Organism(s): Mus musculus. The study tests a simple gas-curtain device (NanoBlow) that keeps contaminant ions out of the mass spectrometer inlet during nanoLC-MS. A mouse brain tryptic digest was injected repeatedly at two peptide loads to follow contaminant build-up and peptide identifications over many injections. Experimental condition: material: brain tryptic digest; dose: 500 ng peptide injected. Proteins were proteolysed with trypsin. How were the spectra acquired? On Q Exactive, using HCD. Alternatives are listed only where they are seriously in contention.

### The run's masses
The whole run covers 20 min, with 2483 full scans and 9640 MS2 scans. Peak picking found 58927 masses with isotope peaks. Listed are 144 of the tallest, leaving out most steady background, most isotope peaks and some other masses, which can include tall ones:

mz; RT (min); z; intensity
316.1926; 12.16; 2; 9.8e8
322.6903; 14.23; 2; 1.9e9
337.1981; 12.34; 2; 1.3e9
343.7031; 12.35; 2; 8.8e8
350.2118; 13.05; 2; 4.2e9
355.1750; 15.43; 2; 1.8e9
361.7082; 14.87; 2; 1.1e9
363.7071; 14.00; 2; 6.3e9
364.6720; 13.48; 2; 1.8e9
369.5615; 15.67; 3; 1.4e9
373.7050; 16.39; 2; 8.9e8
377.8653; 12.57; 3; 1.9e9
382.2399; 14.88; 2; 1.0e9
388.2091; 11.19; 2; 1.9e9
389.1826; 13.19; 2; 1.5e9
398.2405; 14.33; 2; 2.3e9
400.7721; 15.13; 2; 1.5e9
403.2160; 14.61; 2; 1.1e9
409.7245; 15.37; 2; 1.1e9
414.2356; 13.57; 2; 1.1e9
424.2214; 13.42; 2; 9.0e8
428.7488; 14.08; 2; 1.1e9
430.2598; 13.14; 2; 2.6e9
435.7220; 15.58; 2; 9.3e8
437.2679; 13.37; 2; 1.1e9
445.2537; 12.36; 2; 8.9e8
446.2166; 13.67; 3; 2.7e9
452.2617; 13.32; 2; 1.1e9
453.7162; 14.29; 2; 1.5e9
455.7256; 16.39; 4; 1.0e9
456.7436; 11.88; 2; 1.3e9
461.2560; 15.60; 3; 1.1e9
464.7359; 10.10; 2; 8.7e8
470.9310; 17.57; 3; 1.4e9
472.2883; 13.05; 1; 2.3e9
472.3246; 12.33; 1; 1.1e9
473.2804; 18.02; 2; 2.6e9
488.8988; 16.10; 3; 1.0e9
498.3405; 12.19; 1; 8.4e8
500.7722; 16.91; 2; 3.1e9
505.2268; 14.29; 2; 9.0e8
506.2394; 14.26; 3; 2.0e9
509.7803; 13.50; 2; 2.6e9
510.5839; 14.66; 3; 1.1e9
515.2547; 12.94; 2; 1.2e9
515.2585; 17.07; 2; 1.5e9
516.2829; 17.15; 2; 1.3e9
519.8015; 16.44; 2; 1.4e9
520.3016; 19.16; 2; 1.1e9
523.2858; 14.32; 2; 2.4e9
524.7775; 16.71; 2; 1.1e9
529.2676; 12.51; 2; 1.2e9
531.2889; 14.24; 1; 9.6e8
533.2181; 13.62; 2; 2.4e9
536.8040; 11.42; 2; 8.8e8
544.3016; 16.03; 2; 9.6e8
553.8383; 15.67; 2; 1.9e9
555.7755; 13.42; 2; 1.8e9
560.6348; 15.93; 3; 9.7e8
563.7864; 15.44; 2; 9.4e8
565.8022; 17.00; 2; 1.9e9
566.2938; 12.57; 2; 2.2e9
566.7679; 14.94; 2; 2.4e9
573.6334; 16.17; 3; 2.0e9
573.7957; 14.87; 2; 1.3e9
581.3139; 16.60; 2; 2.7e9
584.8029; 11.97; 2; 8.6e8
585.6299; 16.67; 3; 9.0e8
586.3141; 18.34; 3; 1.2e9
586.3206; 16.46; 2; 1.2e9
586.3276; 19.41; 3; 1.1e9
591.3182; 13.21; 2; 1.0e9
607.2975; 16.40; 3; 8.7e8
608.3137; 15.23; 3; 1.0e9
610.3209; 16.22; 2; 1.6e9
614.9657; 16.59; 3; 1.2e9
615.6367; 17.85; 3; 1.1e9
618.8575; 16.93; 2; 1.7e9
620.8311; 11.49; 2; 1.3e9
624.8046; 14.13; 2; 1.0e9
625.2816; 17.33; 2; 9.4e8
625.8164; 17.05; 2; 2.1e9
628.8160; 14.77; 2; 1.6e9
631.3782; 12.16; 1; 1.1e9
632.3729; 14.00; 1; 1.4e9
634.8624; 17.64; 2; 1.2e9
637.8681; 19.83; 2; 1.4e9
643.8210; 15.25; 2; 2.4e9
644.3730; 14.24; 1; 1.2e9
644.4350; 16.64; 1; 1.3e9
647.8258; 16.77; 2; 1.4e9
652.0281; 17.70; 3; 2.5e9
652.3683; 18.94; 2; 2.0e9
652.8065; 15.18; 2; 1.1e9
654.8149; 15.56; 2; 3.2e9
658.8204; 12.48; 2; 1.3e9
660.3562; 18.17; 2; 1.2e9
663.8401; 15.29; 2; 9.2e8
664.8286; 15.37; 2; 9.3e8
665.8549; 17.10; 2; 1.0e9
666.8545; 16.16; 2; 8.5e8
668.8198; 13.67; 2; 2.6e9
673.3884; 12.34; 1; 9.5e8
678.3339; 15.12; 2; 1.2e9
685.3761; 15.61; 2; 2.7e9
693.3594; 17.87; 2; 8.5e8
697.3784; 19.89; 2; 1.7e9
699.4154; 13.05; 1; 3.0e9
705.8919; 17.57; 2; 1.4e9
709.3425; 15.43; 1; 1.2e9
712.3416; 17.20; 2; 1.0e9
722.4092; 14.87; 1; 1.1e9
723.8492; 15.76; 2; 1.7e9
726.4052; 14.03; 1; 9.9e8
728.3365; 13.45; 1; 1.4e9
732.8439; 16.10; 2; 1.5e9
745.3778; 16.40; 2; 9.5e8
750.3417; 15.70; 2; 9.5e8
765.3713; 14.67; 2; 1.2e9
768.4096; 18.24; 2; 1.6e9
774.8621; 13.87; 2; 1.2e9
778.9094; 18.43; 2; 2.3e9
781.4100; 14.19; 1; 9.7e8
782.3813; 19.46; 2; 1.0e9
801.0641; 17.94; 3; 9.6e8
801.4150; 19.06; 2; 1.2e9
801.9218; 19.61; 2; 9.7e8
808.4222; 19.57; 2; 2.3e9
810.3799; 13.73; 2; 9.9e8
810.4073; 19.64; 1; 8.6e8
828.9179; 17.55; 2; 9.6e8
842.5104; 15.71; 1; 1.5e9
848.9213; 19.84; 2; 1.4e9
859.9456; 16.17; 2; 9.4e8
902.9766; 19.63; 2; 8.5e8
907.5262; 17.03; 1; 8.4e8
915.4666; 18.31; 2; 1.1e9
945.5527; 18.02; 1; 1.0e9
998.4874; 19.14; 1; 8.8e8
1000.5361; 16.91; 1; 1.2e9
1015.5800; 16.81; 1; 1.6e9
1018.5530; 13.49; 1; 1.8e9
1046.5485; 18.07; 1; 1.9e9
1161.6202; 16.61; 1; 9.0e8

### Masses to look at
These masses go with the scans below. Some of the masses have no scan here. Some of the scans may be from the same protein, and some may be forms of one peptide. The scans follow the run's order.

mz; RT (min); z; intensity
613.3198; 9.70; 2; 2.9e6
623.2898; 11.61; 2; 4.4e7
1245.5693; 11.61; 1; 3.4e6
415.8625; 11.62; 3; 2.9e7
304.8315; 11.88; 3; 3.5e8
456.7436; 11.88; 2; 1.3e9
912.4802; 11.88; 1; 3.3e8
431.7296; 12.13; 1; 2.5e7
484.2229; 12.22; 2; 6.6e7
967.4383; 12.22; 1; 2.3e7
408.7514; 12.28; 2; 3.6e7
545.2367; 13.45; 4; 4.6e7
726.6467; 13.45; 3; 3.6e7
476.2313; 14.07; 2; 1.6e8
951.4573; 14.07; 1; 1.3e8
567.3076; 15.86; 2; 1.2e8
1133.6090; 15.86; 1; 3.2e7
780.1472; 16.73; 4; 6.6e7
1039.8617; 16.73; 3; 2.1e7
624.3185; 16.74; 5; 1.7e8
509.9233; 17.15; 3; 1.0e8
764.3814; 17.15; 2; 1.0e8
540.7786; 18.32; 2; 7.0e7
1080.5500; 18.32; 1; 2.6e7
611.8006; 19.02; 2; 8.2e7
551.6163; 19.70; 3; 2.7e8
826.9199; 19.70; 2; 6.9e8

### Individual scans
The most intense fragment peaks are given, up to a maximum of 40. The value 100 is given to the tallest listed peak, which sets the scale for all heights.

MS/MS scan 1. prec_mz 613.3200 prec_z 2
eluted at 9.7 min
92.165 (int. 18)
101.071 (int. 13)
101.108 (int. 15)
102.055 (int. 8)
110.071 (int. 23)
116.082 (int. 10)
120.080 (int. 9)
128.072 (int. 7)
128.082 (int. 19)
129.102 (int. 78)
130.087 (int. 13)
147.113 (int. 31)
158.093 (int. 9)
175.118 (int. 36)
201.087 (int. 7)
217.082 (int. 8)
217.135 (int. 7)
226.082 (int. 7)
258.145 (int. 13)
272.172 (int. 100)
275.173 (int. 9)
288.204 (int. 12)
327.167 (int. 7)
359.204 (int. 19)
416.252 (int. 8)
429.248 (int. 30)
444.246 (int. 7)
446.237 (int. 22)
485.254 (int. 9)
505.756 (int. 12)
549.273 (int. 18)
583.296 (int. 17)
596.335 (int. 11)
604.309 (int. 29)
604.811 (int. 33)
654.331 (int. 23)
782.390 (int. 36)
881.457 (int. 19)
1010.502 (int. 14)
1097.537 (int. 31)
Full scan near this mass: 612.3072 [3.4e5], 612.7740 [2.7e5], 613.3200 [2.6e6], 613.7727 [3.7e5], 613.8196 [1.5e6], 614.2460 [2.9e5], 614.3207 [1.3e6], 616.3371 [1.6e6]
Likeliest peptide: KSEVQAHSPSR (prob. 0.99)
Protein: Microtubule-associated protein 2 (Map2, P20357)
Ion assignments: imm(Q) at 101.071 | a(1) at 101.108 | imm(E) at 102.055 | imm(H) at 110.071 | y(1)-NH3 at 158.093 | y(1) at 175.118 | int SE at 217.082 | b(3)-H2O at 327.167 | y(3) at 359.204 | a(4) at 416.252 | b(4) at 444.246 | y(4) at 446.237 | y(9)++ at 505.756 | y(10)++ at 549.273 | y(5) at 583.296 | prec-H2O++ at 604.309 | prec-NH3++ at 604.811 | y(6) at 654.331 | y(7) at 782.390 | y(8) at 881.457 | y(9) at 1010.502 | y(10) at 1097.537

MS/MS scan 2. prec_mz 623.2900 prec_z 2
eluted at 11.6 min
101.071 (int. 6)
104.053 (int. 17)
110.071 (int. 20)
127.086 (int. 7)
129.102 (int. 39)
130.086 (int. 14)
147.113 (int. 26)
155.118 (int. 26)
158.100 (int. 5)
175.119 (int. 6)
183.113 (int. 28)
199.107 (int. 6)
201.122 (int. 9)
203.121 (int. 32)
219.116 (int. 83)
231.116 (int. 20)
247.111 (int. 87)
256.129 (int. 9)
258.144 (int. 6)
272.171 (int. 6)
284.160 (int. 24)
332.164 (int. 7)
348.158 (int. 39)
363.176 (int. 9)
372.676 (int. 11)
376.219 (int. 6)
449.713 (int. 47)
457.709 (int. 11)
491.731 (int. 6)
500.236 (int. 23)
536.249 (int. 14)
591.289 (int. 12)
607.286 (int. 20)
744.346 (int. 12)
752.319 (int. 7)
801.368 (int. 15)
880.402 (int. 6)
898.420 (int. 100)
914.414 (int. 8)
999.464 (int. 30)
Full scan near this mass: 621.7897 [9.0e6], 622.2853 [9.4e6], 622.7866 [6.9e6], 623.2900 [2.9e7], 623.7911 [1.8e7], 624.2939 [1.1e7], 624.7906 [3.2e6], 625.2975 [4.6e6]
Likeliest peptide: M[Oxidation]VTPGHAC[Carbamidomethyl]TQK (prob. 0.99)
Protein: Fructose-bisphosphate aldolase A (Aldoa, P05064)
Ion assignments: imm(Q) at 101.071 | imm(M) at 104.053 | imm(H) at 110.071 | y(1)-H2O at 129.102 | y(1)-NH3 at 130.086 | y(1) at 147.113 | b(2)-CH4SO at 183.113 | int TP at 199.107 | int VT at 201.122 | a(2) at 219.116 | b(2) at 247.111 | int TPG at 256.129 | y(2)-NH3 at 258.144 | b(3)-CH4SO at 284.160 | b(3) at 348.158 | int PGHA at 363.176 | y(6)++ at 372.676 | y(3) at 376.219 | y(8)++ at 449.713 | y(9)++ at 500.236 | y(4) at 536.249 | prec-CH4SO++ at 591.289 | y(5) at 607.286 | y(6) at 744.346 | y(7) at 801.368 | y(8)-H2O at 880.402 | y(8) at 898.420 | y(9) at 999.464

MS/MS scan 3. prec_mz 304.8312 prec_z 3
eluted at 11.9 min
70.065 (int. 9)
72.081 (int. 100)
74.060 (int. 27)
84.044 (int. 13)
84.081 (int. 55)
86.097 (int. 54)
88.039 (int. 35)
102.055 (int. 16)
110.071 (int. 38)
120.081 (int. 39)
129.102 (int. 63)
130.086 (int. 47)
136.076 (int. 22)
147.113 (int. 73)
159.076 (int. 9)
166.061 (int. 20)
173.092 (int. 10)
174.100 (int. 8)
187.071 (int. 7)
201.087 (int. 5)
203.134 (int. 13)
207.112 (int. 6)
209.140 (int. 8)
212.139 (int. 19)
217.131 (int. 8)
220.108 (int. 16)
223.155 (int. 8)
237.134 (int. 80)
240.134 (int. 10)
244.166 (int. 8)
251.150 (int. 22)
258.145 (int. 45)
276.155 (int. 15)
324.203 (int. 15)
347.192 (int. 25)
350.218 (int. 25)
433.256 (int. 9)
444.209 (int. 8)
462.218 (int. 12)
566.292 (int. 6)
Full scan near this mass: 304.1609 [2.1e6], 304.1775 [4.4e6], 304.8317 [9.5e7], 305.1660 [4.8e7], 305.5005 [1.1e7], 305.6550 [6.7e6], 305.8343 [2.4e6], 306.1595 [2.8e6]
Likeliest peptide: VHLTDAEK (prob. 0.99)
Protein: Beta-globin (Hbb-bs, A8DUK4) (or a close relative)
Ion assignments: imm(V) at 72.081 | y(1)++ at 74.060 | imm(E-H2O) at 84.044 | imm(K-NH3) at 84.081 | imm(L/I) at 86.097 | imm(D) at 88.039 | imm(E) at 102.055 | imm(H) at 110.071 | y(1)-H2O at 129.102 | y(1)-NH3 at 130.086 | y(1) at 147.113 | int DA-CO at 159.076 | int AE-CO at 173.092 | y(3)++ at 174.100 | int DA at 187.071 | int AE at 201.087 | a(2) at 209.140 | b(4)-H2O++ at 217.131 | int HL-CO at 223.155 | b(2) at 237.134 | int HL at 251.150 | y(2)-H2O at 258.145 | y(2) at 276.155 | y(3) at 347.192 | b(3) at 350.218 | b(4)-H2O at 433.256 | y(4)-H2O at 444.209 | y(4) at 462.218 | b(5) at 566.292

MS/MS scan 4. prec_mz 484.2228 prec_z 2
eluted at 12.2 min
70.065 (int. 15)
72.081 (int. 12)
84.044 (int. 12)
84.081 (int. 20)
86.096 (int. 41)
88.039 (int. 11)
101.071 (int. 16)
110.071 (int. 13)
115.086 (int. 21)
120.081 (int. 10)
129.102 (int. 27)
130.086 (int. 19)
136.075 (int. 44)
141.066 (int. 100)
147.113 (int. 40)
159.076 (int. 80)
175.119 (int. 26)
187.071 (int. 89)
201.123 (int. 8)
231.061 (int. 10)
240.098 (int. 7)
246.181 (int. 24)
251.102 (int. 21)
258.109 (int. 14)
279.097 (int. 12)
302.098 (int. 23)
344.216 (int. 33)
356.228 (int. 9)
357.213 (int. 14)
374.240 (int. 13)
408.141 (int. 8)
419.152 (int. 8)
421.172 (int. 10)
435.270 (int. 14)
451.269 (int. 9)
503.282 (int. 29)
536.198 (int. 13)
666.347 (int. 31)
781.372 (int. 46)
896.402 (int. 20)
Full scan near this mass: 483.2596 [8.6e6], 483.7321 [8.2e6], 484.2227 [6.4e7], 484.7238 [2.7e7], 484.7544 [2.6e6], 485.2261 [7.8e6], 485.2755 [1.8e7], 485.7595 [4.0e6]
Likeliest peptide: ADDYEQVK (prob. 0.99)
Protein: V-type proton ATPase subunit d 1 (Atp6v0d1, P51863)
Ion assignments: imm(V) at 72.081 | imm(E-H2O) at 84.044 | imm(K-NH3) at 84.081 | imm(D) at 88.039 | imm(Q) at 101.071 | y(1)-H2O at 129.102 | y(1)-NH3 at 130.086 | imm(Y) at 136.075 | y(1) at 147.113 | a(2) at 159.076 | b(2) at 187.071 | int DD at 231.061 | int EQ-H2O at 240.098 | y(2) at 246.181 | int DY-CO at 251.102 | int EQ at 258.109 | int DY at 279.097 | b(3) at 302.098 | y(3)-H2O at 356.228 | y(3)-NH3 at 357.213 | y(3) at 374.240 | int DYE at 408.141 | int YEQ at 421.172 | y(4) at 503.282 | int DYEQ at 536.198 | y(5) at 666.347 | y(6) at 781.372 | y(7) at 896.402

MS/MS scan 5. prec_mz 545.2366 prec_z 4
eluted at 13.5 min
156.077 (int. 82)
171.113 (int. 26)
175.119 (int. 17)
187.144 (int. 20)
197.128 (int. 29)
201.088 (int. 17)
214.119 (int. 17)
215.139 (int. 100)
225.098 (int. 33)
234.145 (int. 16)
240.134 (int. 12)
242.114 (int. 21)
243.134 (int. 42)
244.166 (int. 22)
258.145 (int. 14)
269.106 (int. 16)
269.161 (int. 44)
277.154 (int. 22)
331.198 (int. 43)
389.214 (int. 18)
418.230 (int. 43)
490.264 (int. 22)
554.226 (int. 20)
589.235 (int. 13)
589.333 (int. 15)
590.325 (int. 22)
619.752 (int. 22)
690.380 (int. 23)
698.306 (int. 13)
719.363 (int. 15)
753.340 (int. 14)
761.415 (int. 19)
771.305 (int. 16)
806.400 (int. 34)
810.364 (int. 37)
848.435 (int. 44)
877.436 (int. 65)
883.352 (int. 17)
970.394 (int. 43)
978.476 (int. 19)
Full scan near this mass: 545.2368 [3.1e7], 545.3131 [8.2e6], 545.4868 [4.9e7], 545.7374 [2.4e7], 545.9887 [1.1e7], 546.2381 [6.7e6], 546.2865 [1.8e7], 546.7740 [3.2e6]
Likeliest peptide: LEAVSHTSDMHC[Carbamidomethyl]GYGDSPSK (prob. 0.99)
Protein: Adenylyl cyclase-associated protein 1 (Cap1, P40124)
Ion assignments: a(2) at 215.139 | y(2) at 234.145 | int AVS-H2O at 240.134 | b(2) at 243.134 | int AVS at 258.145 | y(3) at 331.198 | y(4) at 418.230 | y(10)++ at 554.226 | y(16)+++ at 589.235 | y(11)++ at 619.752 | y(7) at 753.340 | y(14)++ at 771.305 | y(8) at 810.364 | y(16)++ at 883.352 | y(9) at 970.394

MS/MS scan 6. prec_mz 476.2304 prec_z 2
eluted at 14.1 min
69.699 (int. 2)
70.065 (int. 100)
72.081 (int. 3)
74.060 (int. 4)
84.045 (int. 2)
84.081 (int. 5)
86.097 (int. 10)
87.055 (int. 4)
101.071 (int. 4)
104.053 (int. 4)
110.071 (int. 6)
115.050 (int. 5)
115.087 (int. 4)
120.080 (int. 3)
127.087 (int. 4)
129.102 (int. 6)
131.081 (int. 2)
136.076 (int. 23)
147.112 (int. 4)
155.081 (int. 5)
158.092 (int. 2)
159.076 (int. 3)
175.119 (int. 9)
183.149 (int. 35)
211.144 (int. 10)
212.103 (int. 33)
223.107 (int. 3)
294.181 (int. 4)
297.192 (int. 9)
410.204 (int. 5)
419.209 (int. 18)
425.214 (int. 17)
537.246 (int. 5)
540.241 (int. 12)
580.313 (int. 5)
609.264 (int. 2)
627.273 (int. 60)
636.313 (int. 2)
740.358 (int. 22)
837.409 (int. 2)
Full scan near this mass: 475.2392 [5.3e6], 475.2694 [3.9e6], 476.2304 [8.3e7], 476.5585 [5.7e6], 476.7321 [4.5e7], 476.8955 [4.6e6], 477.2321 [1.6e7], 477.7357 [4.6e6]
Likeliest peptide: GGPLSDSYR (prob. 0.99)
Protein: Carbonic anhydrase 2 (Ca2, P00920)
Ion assignments: imm(P) at 70.065 | imm(L/I) at 86.097 | a(2) at 87.055 | b(2) at 115.050 | int GP-CO at 127.087 | imm(Y) at 136.076 | int GP at 155.081 | y(1)-NH3 at 158.092 | y(1) at 175.119 | int PL-CO at 183.149 | int PL at 211.144 | b(3) at 212.103 | y(7)-H2O++ at 410.204 | y(7)++ at 419.209 | y(3) at 425.214 | y(4) at 540.241 | y(5)-H2O at 609.264 | y(5) at 627.273 | y(6) at 740.358 | y(7) at 837.409

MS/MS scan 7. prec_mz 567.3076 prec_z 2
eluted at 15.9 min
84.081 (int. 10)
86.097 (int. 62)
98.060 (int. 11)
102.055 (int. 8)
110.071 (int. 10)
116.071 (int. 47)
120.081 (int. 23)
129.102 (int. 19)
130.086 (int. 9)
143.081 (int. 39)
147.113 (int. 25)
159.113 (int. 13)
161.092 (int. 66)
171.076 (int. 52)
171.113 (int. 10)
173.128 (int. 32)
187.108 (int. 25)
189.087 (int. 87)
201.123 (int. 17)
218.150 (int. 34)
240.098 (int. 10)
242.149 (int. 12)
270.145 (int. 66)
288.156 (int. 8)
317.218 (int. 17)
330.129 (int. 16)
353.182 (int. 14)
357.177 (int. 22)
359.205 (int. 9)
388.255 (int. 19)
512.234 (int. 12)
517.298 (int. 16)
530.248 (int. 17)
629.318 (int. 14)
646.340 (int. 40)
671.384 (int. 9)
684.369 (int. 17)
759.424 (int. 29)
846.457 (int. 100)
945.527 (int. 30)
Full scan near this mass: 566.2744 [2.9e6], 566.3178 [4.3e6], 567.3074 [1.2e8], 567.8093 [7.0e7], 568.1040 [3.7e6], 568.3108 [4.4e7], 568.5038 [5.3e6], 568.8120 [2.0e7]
Likeliest peptide: STVSIEEAVAK (prob. 0.99)
Protein: Microtubule-associated protein 2 (Map2, P20357)
Ion assignments: imm(K-NH3) at 84.081 | imm(L/I) at 86.097 | imm(E) at 102.055 | y(1)-H2O at 129.102 | y(1)-NH3 at 130.086 | y(1) at 147.113 | int VS-CO at 159.113 | a(2) at 161.092 | b(2)-H2O at 171.076 | int AV at 171.113 | int VS at 187.108 | b(2) at 189.087 | y(2)-NH3 at 201.123 | y(2) at 218.150 | int AVA at 242.149 | b(3)-H2O at 270.145 | b(3) at 288.156 | y(3) at 317.218 | int EEA at 330.129 | b(4)-H2O at 357.177 | y(4) at 388.255 | y(5) at 517.298 | y(6)-NH3 at 629.318 | y(6) at 646.340 | y(7) at 759.424 | y(8) at 846.457 | y(9) at 945.527

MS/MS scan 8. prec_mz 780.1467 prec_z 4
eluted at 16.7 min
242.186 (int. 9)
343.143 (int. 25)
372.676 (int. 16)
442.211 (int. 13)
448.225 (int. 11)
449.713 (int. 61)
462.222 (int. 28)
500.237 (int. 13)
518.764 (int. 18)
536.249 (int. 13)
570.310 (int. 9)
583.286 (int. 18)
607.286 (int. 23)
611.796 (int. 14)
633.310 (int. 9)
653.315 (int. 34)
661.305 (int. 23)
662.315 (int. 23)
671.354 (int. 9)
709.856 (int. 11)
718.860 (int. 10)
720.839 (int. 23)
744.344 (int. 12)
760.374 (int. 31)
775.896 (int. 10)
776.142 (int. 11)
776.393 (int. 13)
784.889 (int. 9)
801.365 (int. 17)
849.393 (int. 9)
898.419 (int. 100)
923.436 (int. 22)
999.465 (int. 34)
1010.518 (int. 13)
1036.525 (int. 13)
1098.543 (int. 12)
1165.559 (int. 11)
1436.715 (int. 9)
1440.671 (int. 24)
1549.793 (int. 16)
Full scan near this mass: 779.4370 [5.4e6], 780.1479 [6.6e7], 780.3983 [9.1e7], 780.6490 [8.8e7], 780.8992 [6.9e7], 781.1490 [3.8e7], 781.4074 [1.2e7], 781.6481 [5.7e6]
Against scan 2, this peptide measures about 1871.99 Da heavier. Recurring here: scan 2's y(5), y(6), y(6)++, y(7), y(8), y(8)++, y(9) and y(9)++.
Likeliest peptide: ALSDHHVYLEGTLLKPNMVTPGHAC[Carbamidomethyl]TQK (prob. 0.99)
Protein: Fructose-bisphosphate aldolase A (Aldoa, P05064)
Ion assignments: int LK at 242.186 | int PNM at 343.143 | y(6)++ at 372.676 | int PNMV at 442.211 | y(8)++ at 449.713 | b(8)++ at 462.222 | y(9)++ at 500.237 | b(9)++ at 518.764 | y(4) at 536.249 | b(10)++ at 583.286 | y(5) at 607.286 | b(11)++ at 611.796 | a(6) at 633.310 | b(12)-H2O++ at 653.315 | b(6) at 661.305 | b(12)++ at 662.315 | b(13)-H2O++ at 709.856 | b(13)++ at 718.860 | y(13)++ at 720.839 | y(6) at 744.344 | b(7) at 760.374 | prec-NH3++++ at 775.896 | prec-NH3++++ iso1 at 776.142 | prec-NH3++++ iso2 at 776.393 | y(14)++ at 784.889 | y(7) at 801.365 | y(8) at 898.419 | b(8) at 923.436 | y(9) at 999.465 | b(18)++ at 1010.518 | b(9) at 1036.525 | y(10) at 1098.543 | b(10) at 1165.559 | b(13) at 1436.715 | y(13) at 1440.671 | b(14) at 1549.793

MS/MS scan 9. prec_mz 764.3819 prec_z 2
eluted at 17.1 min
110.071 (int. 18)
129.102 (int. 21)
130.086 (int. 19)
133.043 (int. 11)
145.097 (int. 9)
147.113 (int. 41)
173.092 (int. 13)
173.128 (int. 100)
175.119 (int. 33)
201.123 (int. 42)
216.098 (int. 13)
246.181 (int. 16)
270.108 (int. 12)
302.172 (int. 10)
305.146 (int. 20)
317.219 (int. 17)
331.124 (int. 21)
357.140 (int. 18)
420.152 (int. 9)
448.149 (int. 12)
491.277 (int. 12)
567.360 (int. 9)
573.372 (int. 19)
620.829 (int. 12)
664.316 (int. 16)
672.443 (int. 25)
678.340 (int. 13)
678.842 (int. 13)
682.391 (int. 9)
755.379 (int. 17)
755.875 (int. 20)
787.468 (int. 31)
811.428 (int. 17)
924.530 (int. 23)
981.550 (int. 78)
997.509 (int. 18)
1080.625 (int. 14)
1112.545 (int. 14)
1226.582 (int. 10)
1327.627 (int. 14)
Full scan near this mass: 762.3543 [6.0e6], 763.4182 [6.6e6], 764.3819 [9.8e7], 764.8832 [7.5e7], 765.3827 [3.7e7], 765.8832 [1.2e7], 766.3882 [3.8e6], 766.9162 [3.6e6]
Likeliest peptide: ATDC[Carbamidomethyl]VGHDVATLLR (prob. 0.99)
Protein: Hexokinase-1 (Hk1, P17710)
Ion assignments: imm(H) at 110.071 | imm(C(cam)) at 133.043 | a(2) at 145.097 | b(2) at 173.092 | y(1) at 175.119 | b(3)-H2O at 270.108 | a(4) at 420.152 | b(4) at 448.149 | y(9)++ at 491.277 | y(5) at 573.372 | y(11)++ at 620.829 | y(6) at 672.443 | y(12)++ at 678.340 | y(12)++ iso1 at 678.842 | prec-H2O++ at 755.379 | prec-NH3++ at 755.875 | y(7) at 787.468 | y(8) at 924.530 | y(9) at 981.550 | y(10) at 1080.625

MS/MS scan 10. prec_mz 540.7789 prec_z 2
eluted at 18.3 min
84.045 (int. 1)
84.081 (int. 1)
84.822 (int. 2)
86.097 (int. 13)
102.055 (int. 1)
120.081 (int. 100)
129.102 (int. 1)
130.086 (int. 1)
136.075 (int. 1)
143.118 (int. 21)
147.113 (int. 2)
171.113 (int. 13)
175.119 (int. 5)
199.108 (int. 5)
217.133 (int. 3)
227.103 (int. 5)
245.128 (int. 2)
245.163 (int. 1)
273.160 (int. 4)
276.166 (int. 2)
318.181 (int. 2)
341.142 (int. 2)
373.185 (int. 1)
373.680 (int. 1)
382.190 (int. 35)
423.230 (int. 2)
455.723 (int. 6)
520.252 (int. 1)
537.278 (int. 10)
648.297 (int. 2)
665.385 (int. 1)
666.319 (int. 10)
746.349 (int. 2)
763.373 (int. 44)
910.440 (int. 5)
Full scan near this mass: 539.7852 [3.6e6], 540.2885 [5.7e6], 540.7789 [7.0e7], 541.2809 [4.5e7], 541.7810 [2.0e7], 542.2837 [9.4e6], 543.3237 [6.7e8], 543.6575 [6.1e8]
Likeliest peptide: GLFPENFTR (prob. 0.99)
Protein: Amphiphysin (Amph, Q7TQF7)
Ion assignments: imm(E-H2O) at 84.045 | imm(L/I) at 86.097 | imm(E) at 102.055 | imm(F) at 120.081 | a(2) at 143.118 | b(2) at 171.113 | y(1) at 175.119 | int PE-CO at 199.108 | int FP-CO at 217.133 | int PE at 227.103 | int FP at 245.128 | y(2) at 276.166 | b(3) at 318.181 | y(6)-H2O++ at 373.185 | y(6)-NH3++ at 373.680 | y(6)++ at 382.190 | y(3) at 423.230 | y(7)++ at 455.723 | y(4)-NH3 at 520.252 | y(4) at 537.278 | y(5) at 666.319 | y(6)-NH3 at 746.349 | y(6) at 763.373 | y(7) at 910.440

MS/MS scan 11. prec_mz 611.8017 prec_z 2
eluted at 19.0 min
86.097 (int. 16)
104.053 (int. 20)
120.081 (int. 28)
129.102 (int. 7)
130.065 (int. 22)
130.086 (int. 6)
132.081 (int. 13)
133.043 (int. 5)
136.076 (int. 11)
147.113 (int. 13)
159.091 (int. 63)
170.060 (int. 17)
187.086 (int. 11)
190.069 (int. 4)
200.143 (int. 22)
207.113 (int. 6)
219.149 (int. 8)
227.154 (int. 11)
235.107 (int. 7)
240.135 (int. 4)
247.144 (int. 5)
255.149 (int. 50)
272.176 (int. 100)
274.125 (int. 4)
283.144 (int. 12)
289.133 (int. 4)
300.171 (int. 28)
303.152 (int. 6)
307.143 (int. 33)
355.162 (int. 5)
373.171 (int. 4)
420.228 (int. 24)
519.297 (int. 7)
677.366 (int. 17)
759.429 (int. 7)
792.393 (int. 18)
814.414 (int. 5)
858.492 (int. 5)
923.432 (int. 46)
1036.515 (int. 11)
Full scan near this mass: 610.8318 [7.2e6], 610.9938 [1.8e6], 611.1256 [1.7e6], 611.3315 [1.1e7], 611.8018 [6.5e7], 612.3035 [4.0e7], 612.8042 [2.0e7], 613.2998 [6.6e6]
Likeliest peptide: WLMDGTVLC[Carbamidomethyl]K (prob. 0.99)
Protein: Transgelin-3 (Tagln3, Q9R1Q8)
Ion assignments: imm(L/I) at 86.097 | imm(M) at 104.053 | y(1)-H2O at 129.102 | y(1)-NH3 at 130.086 | imm(C(cam)) at 133.043 | y(1) at 147.113 | imm(W) at 159.091 | a(2) at 272.176 | y(2)-H2O at 289.133 | b(2) at 300.171 | y(2) at 307.143 | int DGTV at 373.171 | y(3) at 420.228 | y(4) at 519.297 | y(6) at 677.366 | y(7) at 792.393 | y(8) at 923.432 | y(9) at 1036.515

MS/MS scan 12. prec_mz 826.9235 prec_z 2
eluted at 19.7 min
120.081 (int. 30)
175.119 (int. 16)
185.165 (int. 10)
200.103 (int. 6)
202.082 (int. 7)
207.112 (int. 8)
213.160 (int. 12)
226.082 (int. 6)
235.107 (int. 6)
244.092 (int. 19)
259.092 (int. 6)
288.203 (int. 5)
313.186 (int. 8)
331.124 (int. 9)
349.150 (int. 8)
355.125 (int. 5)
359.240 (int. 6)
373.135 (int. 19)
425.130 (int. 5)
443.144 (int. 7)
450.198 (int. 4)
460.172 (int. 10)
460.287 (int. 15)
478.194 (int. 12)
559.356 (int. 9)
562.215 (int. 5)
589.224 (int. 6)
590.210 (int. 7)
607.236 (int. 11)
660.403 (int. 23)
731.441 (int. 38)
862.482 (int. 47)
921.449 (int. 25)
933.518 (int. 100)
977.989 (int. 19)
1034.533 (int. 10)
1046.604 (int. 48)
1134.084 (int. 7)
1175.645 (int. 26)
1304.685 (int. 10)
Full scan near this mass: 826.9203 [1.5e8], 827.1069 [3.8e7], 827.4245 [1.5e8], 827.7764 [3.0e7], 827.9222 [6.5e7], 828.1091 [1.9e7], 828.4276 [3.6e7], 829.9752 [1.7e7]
Likeliest peptide: FSNEEIAMATVTALR (prob. 0.99)
Protein: Fructose-bisphosphate aldolase A (Aldoa, P05064)
Ion assignments: imm(F) at 120.081 | y(1) at 175.119 | int SN at 202.082 | a(2) at 207.112 | int NE-H2O at 226.082 | b(2) at 235.107 | int NE at 244.092 | int EE at 259.092 | y(2) at 288.203 | int SNE at 331.124 | b(3) at 349.150 | int NEE-H2O at 355.125 | y(3) at 359.240 | int NEE at 373.135 | a(4) at 450.198 | y(4) at 460.287 | b(4) at 478.194 | y(5) at 559.356 | b(5)-H2O at 589.224 | b(5)-NH3 at 590.210 | b(5) at 607.236 | y(6) at 660.403 | y(7) at 731.441 | y(8) at 862.482 | y(9) at 933.518 | y(10) at 1046.604 | y(11) at 1175.645 | y(12) at 1304.685

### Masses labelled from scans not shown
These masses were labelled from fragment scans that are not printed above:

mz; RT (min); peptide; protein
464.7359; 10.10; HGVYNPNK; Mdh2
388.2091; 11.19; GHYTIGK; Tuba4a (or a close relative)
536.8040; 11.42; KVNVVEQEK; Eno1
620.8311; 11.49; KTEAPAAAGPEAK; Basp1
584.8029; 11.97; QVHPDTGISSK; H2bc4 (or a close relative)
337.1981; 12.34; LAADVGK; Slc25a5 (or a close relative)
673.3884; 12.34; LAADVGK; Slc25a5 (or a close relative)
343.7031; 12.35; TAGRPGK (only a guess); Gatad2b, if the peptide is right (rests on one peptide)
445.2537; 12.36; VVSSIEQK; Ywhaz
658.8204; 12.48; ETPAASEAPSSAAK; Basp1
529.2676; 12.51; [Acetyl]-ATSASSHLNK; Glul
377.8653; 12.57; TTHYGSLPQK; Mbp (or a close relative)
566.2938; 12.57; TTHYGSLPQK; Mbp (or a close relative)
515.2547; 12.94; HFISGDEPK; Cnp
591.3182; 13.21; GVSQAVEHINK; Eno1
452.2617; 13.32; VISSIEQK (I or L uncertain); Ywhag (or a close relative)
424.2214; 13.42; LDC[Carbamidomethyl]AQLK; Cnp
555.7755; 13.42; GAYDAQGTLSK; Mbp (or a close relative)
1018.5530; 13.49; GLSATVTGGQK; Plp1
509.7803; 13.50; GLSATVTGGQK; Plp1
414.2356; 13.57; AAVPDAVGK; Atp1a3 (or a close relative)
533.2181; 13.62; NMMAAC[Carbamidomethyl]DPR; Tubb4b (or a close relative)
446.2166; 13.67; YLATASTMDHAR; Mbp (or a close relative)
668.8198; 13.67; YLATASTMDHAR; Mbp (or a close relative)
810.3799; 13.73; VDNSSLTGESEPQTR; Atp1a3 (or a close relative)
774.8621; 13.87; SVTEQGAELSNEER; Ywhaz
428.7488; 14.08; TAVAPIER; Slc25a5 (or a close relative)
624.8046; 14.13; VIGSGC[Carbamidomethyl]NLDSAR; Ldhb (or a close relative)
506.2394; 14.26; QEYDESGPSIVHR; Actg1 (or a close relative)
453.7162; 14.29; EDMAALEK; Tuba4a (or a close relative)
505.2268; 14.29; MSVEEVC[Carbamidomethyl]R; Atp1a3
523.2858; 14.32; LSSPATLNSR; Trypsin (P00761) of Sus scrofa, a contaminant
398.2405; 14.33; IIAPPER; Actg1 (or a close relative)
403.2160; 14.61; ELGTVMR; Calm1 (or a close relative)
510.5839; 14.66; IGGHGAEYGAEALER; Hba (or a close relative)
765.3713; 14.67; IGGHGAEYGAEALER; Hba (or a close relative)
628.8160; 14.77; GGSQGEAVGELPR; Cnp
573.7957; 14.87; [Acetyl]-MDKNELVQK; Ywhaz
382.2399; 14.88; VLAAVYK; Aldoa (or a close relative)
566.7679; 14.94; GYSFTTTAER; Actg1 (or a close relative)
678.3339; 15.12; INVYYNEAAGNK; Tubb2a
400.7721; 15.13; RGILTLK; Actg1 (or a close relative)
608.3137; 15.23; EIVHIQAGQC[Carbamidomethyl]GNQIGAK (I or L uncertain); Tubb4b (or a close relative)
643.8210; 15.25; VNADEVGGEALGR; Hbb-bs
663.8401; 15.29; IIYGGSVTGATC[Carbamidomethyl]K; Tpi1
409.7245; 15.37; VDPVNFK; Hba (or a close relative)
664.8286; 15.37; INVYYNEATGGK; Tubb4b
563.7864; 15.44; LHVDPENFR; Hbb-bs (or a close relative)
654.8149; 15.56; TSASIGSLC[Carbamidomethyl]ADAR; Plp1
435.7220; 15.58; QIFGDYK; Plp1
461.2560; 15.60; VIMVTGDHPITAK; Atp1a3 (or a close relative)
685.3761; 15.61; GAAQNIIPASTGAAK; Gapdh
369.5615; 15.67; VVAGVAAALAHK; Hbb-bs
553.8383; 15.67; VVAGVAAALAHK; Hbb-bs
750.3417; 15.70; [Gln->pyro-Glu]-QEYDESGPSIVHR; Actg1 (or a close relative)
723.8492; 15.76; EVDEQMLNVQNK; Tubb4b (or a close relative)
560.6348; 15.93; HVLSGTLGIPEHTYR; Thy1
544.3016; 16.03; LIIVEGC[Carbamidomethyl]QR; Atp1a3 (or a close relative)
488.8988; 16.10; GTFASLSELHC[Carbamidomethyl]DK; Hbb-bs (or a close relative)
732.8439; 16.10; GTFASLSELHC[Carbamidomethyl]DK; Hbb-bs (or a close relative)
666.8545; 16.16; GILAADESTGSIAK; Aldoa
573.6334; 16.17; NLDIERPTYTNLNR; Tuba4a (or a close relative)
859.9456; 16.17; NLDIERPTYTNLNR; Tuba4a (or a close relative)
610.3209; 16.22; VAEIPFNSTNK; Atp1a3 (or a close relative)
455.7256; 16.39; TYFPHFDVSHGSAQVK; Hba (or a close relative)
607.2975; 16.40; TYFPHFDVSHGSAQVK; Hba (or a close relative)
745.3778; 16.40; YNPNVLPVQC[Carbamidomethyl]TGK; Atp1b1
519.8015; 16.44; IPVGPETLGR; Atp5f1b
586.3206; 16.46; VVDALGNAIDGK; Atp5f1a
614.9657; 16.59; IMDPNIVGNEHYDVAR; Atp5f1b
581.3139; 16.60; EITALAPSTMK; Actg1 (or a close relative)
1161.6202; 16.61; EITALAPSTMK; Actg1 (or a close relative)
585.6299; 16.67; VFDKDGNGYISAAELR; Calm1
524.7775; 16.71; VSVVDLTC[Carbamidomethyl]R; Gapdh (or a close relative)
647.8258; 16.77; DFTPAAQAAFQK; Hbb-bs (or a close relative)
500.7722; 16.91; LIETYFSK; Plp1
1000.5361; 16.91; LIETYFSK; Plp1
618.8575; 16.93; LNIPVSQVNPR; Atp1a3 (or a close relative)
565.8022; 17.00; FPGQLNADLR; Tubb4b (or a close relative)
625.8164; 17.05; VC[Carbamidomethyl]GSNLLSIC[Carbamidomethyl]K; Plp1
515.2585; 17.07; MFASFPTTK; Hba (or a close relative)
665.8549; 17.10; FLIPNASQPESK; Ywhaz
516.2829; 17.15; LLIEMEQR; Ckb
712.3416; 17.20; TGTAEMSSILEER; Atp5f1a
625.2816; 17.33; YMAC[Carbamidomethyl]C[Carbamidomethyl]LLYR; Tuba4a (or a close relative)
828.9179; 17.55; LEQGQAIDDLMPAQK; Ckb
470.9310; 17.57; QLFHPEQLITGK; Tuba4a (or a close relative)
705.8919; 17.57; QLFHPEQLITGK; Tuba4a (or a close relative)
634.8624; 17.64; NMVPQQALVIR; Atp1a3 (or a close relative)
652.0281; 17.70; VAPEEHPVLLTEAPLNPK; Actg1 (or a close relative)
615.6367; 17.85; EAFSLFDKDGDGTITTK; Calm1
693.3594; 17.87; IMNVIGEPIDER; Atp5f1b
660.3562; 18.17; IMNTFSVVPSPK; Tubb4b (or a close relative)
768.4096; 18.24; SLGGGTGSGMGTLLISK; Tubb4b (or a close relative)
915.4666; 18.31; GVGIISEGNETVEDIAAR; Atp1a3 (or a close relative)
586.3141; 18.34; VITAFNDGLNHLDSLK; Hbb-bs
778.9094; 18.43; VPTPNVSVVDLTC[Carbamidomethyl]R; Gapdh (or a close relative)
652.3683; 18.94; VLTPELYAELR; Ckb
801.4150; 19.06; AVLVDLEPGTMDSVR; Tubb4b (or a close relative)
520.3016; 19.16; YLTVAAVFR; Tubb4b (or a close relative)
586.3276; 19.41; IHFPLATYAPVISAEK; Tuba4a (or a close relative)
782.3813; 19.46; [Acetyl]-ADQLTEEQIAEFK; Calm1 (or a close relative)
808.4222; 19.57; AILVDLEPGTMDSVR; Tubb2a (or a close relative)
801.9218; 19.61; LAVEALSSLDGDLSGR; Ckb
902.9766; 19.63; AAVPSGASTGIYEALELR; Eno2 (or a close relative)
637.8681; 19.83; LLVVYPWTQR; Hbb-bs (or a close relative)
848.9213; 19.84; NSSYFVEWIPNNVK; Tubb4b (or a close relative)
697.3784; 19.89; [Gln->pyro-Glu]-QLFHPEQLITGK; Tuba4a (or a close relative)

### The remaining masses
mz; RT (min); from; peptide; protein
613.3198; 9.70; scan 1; KSEVQAHSPSR; Map2
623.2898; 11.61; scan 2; M[Oxidation]VTPGHAC[Carbamidomethyl]TQK; Aldoa
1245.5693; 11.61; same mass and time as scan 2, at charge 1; M[Oxidation]VTPGHAC[Carbamidomethyl]TQK; Aldoa
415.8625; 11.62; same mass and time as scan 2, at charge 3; M[Oxidation]VTPGHAC[Carbamidomethyl]TQK; Aldoa
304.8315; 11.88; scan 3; VHLTDAEK; Hbb-bs (or a close relative)
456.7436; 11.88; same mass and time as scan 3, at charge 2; VHLTDAEK; Hbb-bs (or a close relative)
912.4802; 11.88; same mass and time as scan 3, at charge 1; VHLTDAEK; Hbb-bs (or a close relative)
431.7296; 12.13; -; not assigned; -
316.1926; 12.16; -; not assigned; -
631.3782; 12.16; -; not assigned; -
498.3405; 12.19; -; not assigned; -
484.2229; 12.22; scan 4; ADDYEQVK; Atp6v0d1
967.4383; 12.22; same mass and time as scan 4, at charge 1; ADDYEQVK; Atp6v0d1
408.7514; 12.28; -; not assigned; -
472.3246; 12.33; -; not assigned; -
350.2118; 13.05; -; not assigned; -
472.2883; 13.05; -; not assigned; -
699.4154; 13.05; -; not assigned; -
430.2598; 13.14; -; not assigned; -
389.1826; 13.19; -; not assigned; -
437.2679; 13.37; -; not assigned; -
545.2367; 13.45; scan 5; LEAVSHTSDMHC[Carbamidomethyl]GYGDSPSK; Cap1
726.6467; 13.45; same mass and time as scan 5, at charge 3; LEAVSHTSDMHC[Carbamidomethyl]GYGDSPSK; Cap1
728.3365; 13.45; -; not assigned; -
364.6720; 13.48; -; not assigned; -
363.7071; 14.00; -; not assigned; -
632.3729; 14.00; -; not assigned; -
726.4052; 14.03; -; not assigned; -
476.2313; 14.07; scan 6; GGPLSDSYR; Ca2
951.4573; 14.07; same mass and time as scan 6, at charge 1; GGPLSDSYR; Ca2
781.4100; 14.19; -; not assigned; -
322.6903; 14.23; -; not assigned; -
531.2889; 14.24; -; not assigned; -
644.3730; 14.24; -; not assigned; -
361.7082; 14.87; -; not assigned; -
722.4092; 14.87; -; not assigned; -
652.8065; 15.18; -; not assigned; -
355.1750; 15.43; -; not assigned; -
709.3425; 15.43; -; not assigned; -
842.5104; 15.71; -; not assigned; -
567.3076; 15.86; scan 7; STVSIEEAVAK; Map2
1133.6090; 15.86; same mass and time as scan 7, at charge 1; STVSIEEAVAK; Map2
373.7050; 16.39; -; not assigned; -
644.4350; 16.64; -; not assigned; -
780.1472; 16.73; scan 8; ALSDHHVYLEGTLLKPNMVTPGHAC[Carbamidomethyl]TQK; Aldoa
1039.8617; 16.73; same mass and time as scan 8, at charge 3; ALSDHHVYLEGTLLKPNMVTPGHAC[Carbamidomethyl]TQK; Aldoa
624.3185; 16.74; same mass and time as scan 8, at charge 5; ALSDHHVYLEGTLLKPNMVTPGHAC[Carbamidomethyl]TQK; Aldoa
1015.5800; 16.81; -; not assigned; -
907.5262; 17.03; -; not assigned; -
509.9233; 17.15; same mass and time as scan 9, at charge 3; ATDC[Carbamidomethyl]VGHDVATLLR; Hk1
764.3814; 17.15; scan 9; ATDC[Carbamidomethyl]VGHDVATLLR; Hk1
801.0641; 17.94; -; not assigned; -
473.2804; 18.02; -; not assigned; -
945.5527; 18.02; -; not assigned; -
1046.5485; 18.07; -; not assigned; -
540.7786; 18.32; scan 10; GLFPENFTR; Amph
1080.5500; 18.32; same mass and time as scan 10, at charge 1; GLFPENFTR; Amph
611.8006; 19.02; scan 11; WLMDGTVLC[Carbamidomethyl]K; Tagln3
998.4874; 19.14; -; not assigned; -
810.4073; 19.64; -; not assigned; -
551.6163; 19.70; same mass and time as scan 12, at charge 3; FSNEEIAMATVTALR; Aldoa
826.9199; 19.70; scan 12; FSNEEIAMATVTALR; Aldoa

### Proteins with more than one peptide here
- Scans 1 and 7: 2 peptides of Microtubule-associated protein 2 (Map2, P20357). These scans cover residues 444-454 and 1478-1488 of its 1828 residues.
- Scans 2, 8 and 12: 3 peptides of Fructose-bisphosphate aldolase A (Aldoa, P05064). These scans cover residues 216-258 of its 364 residues.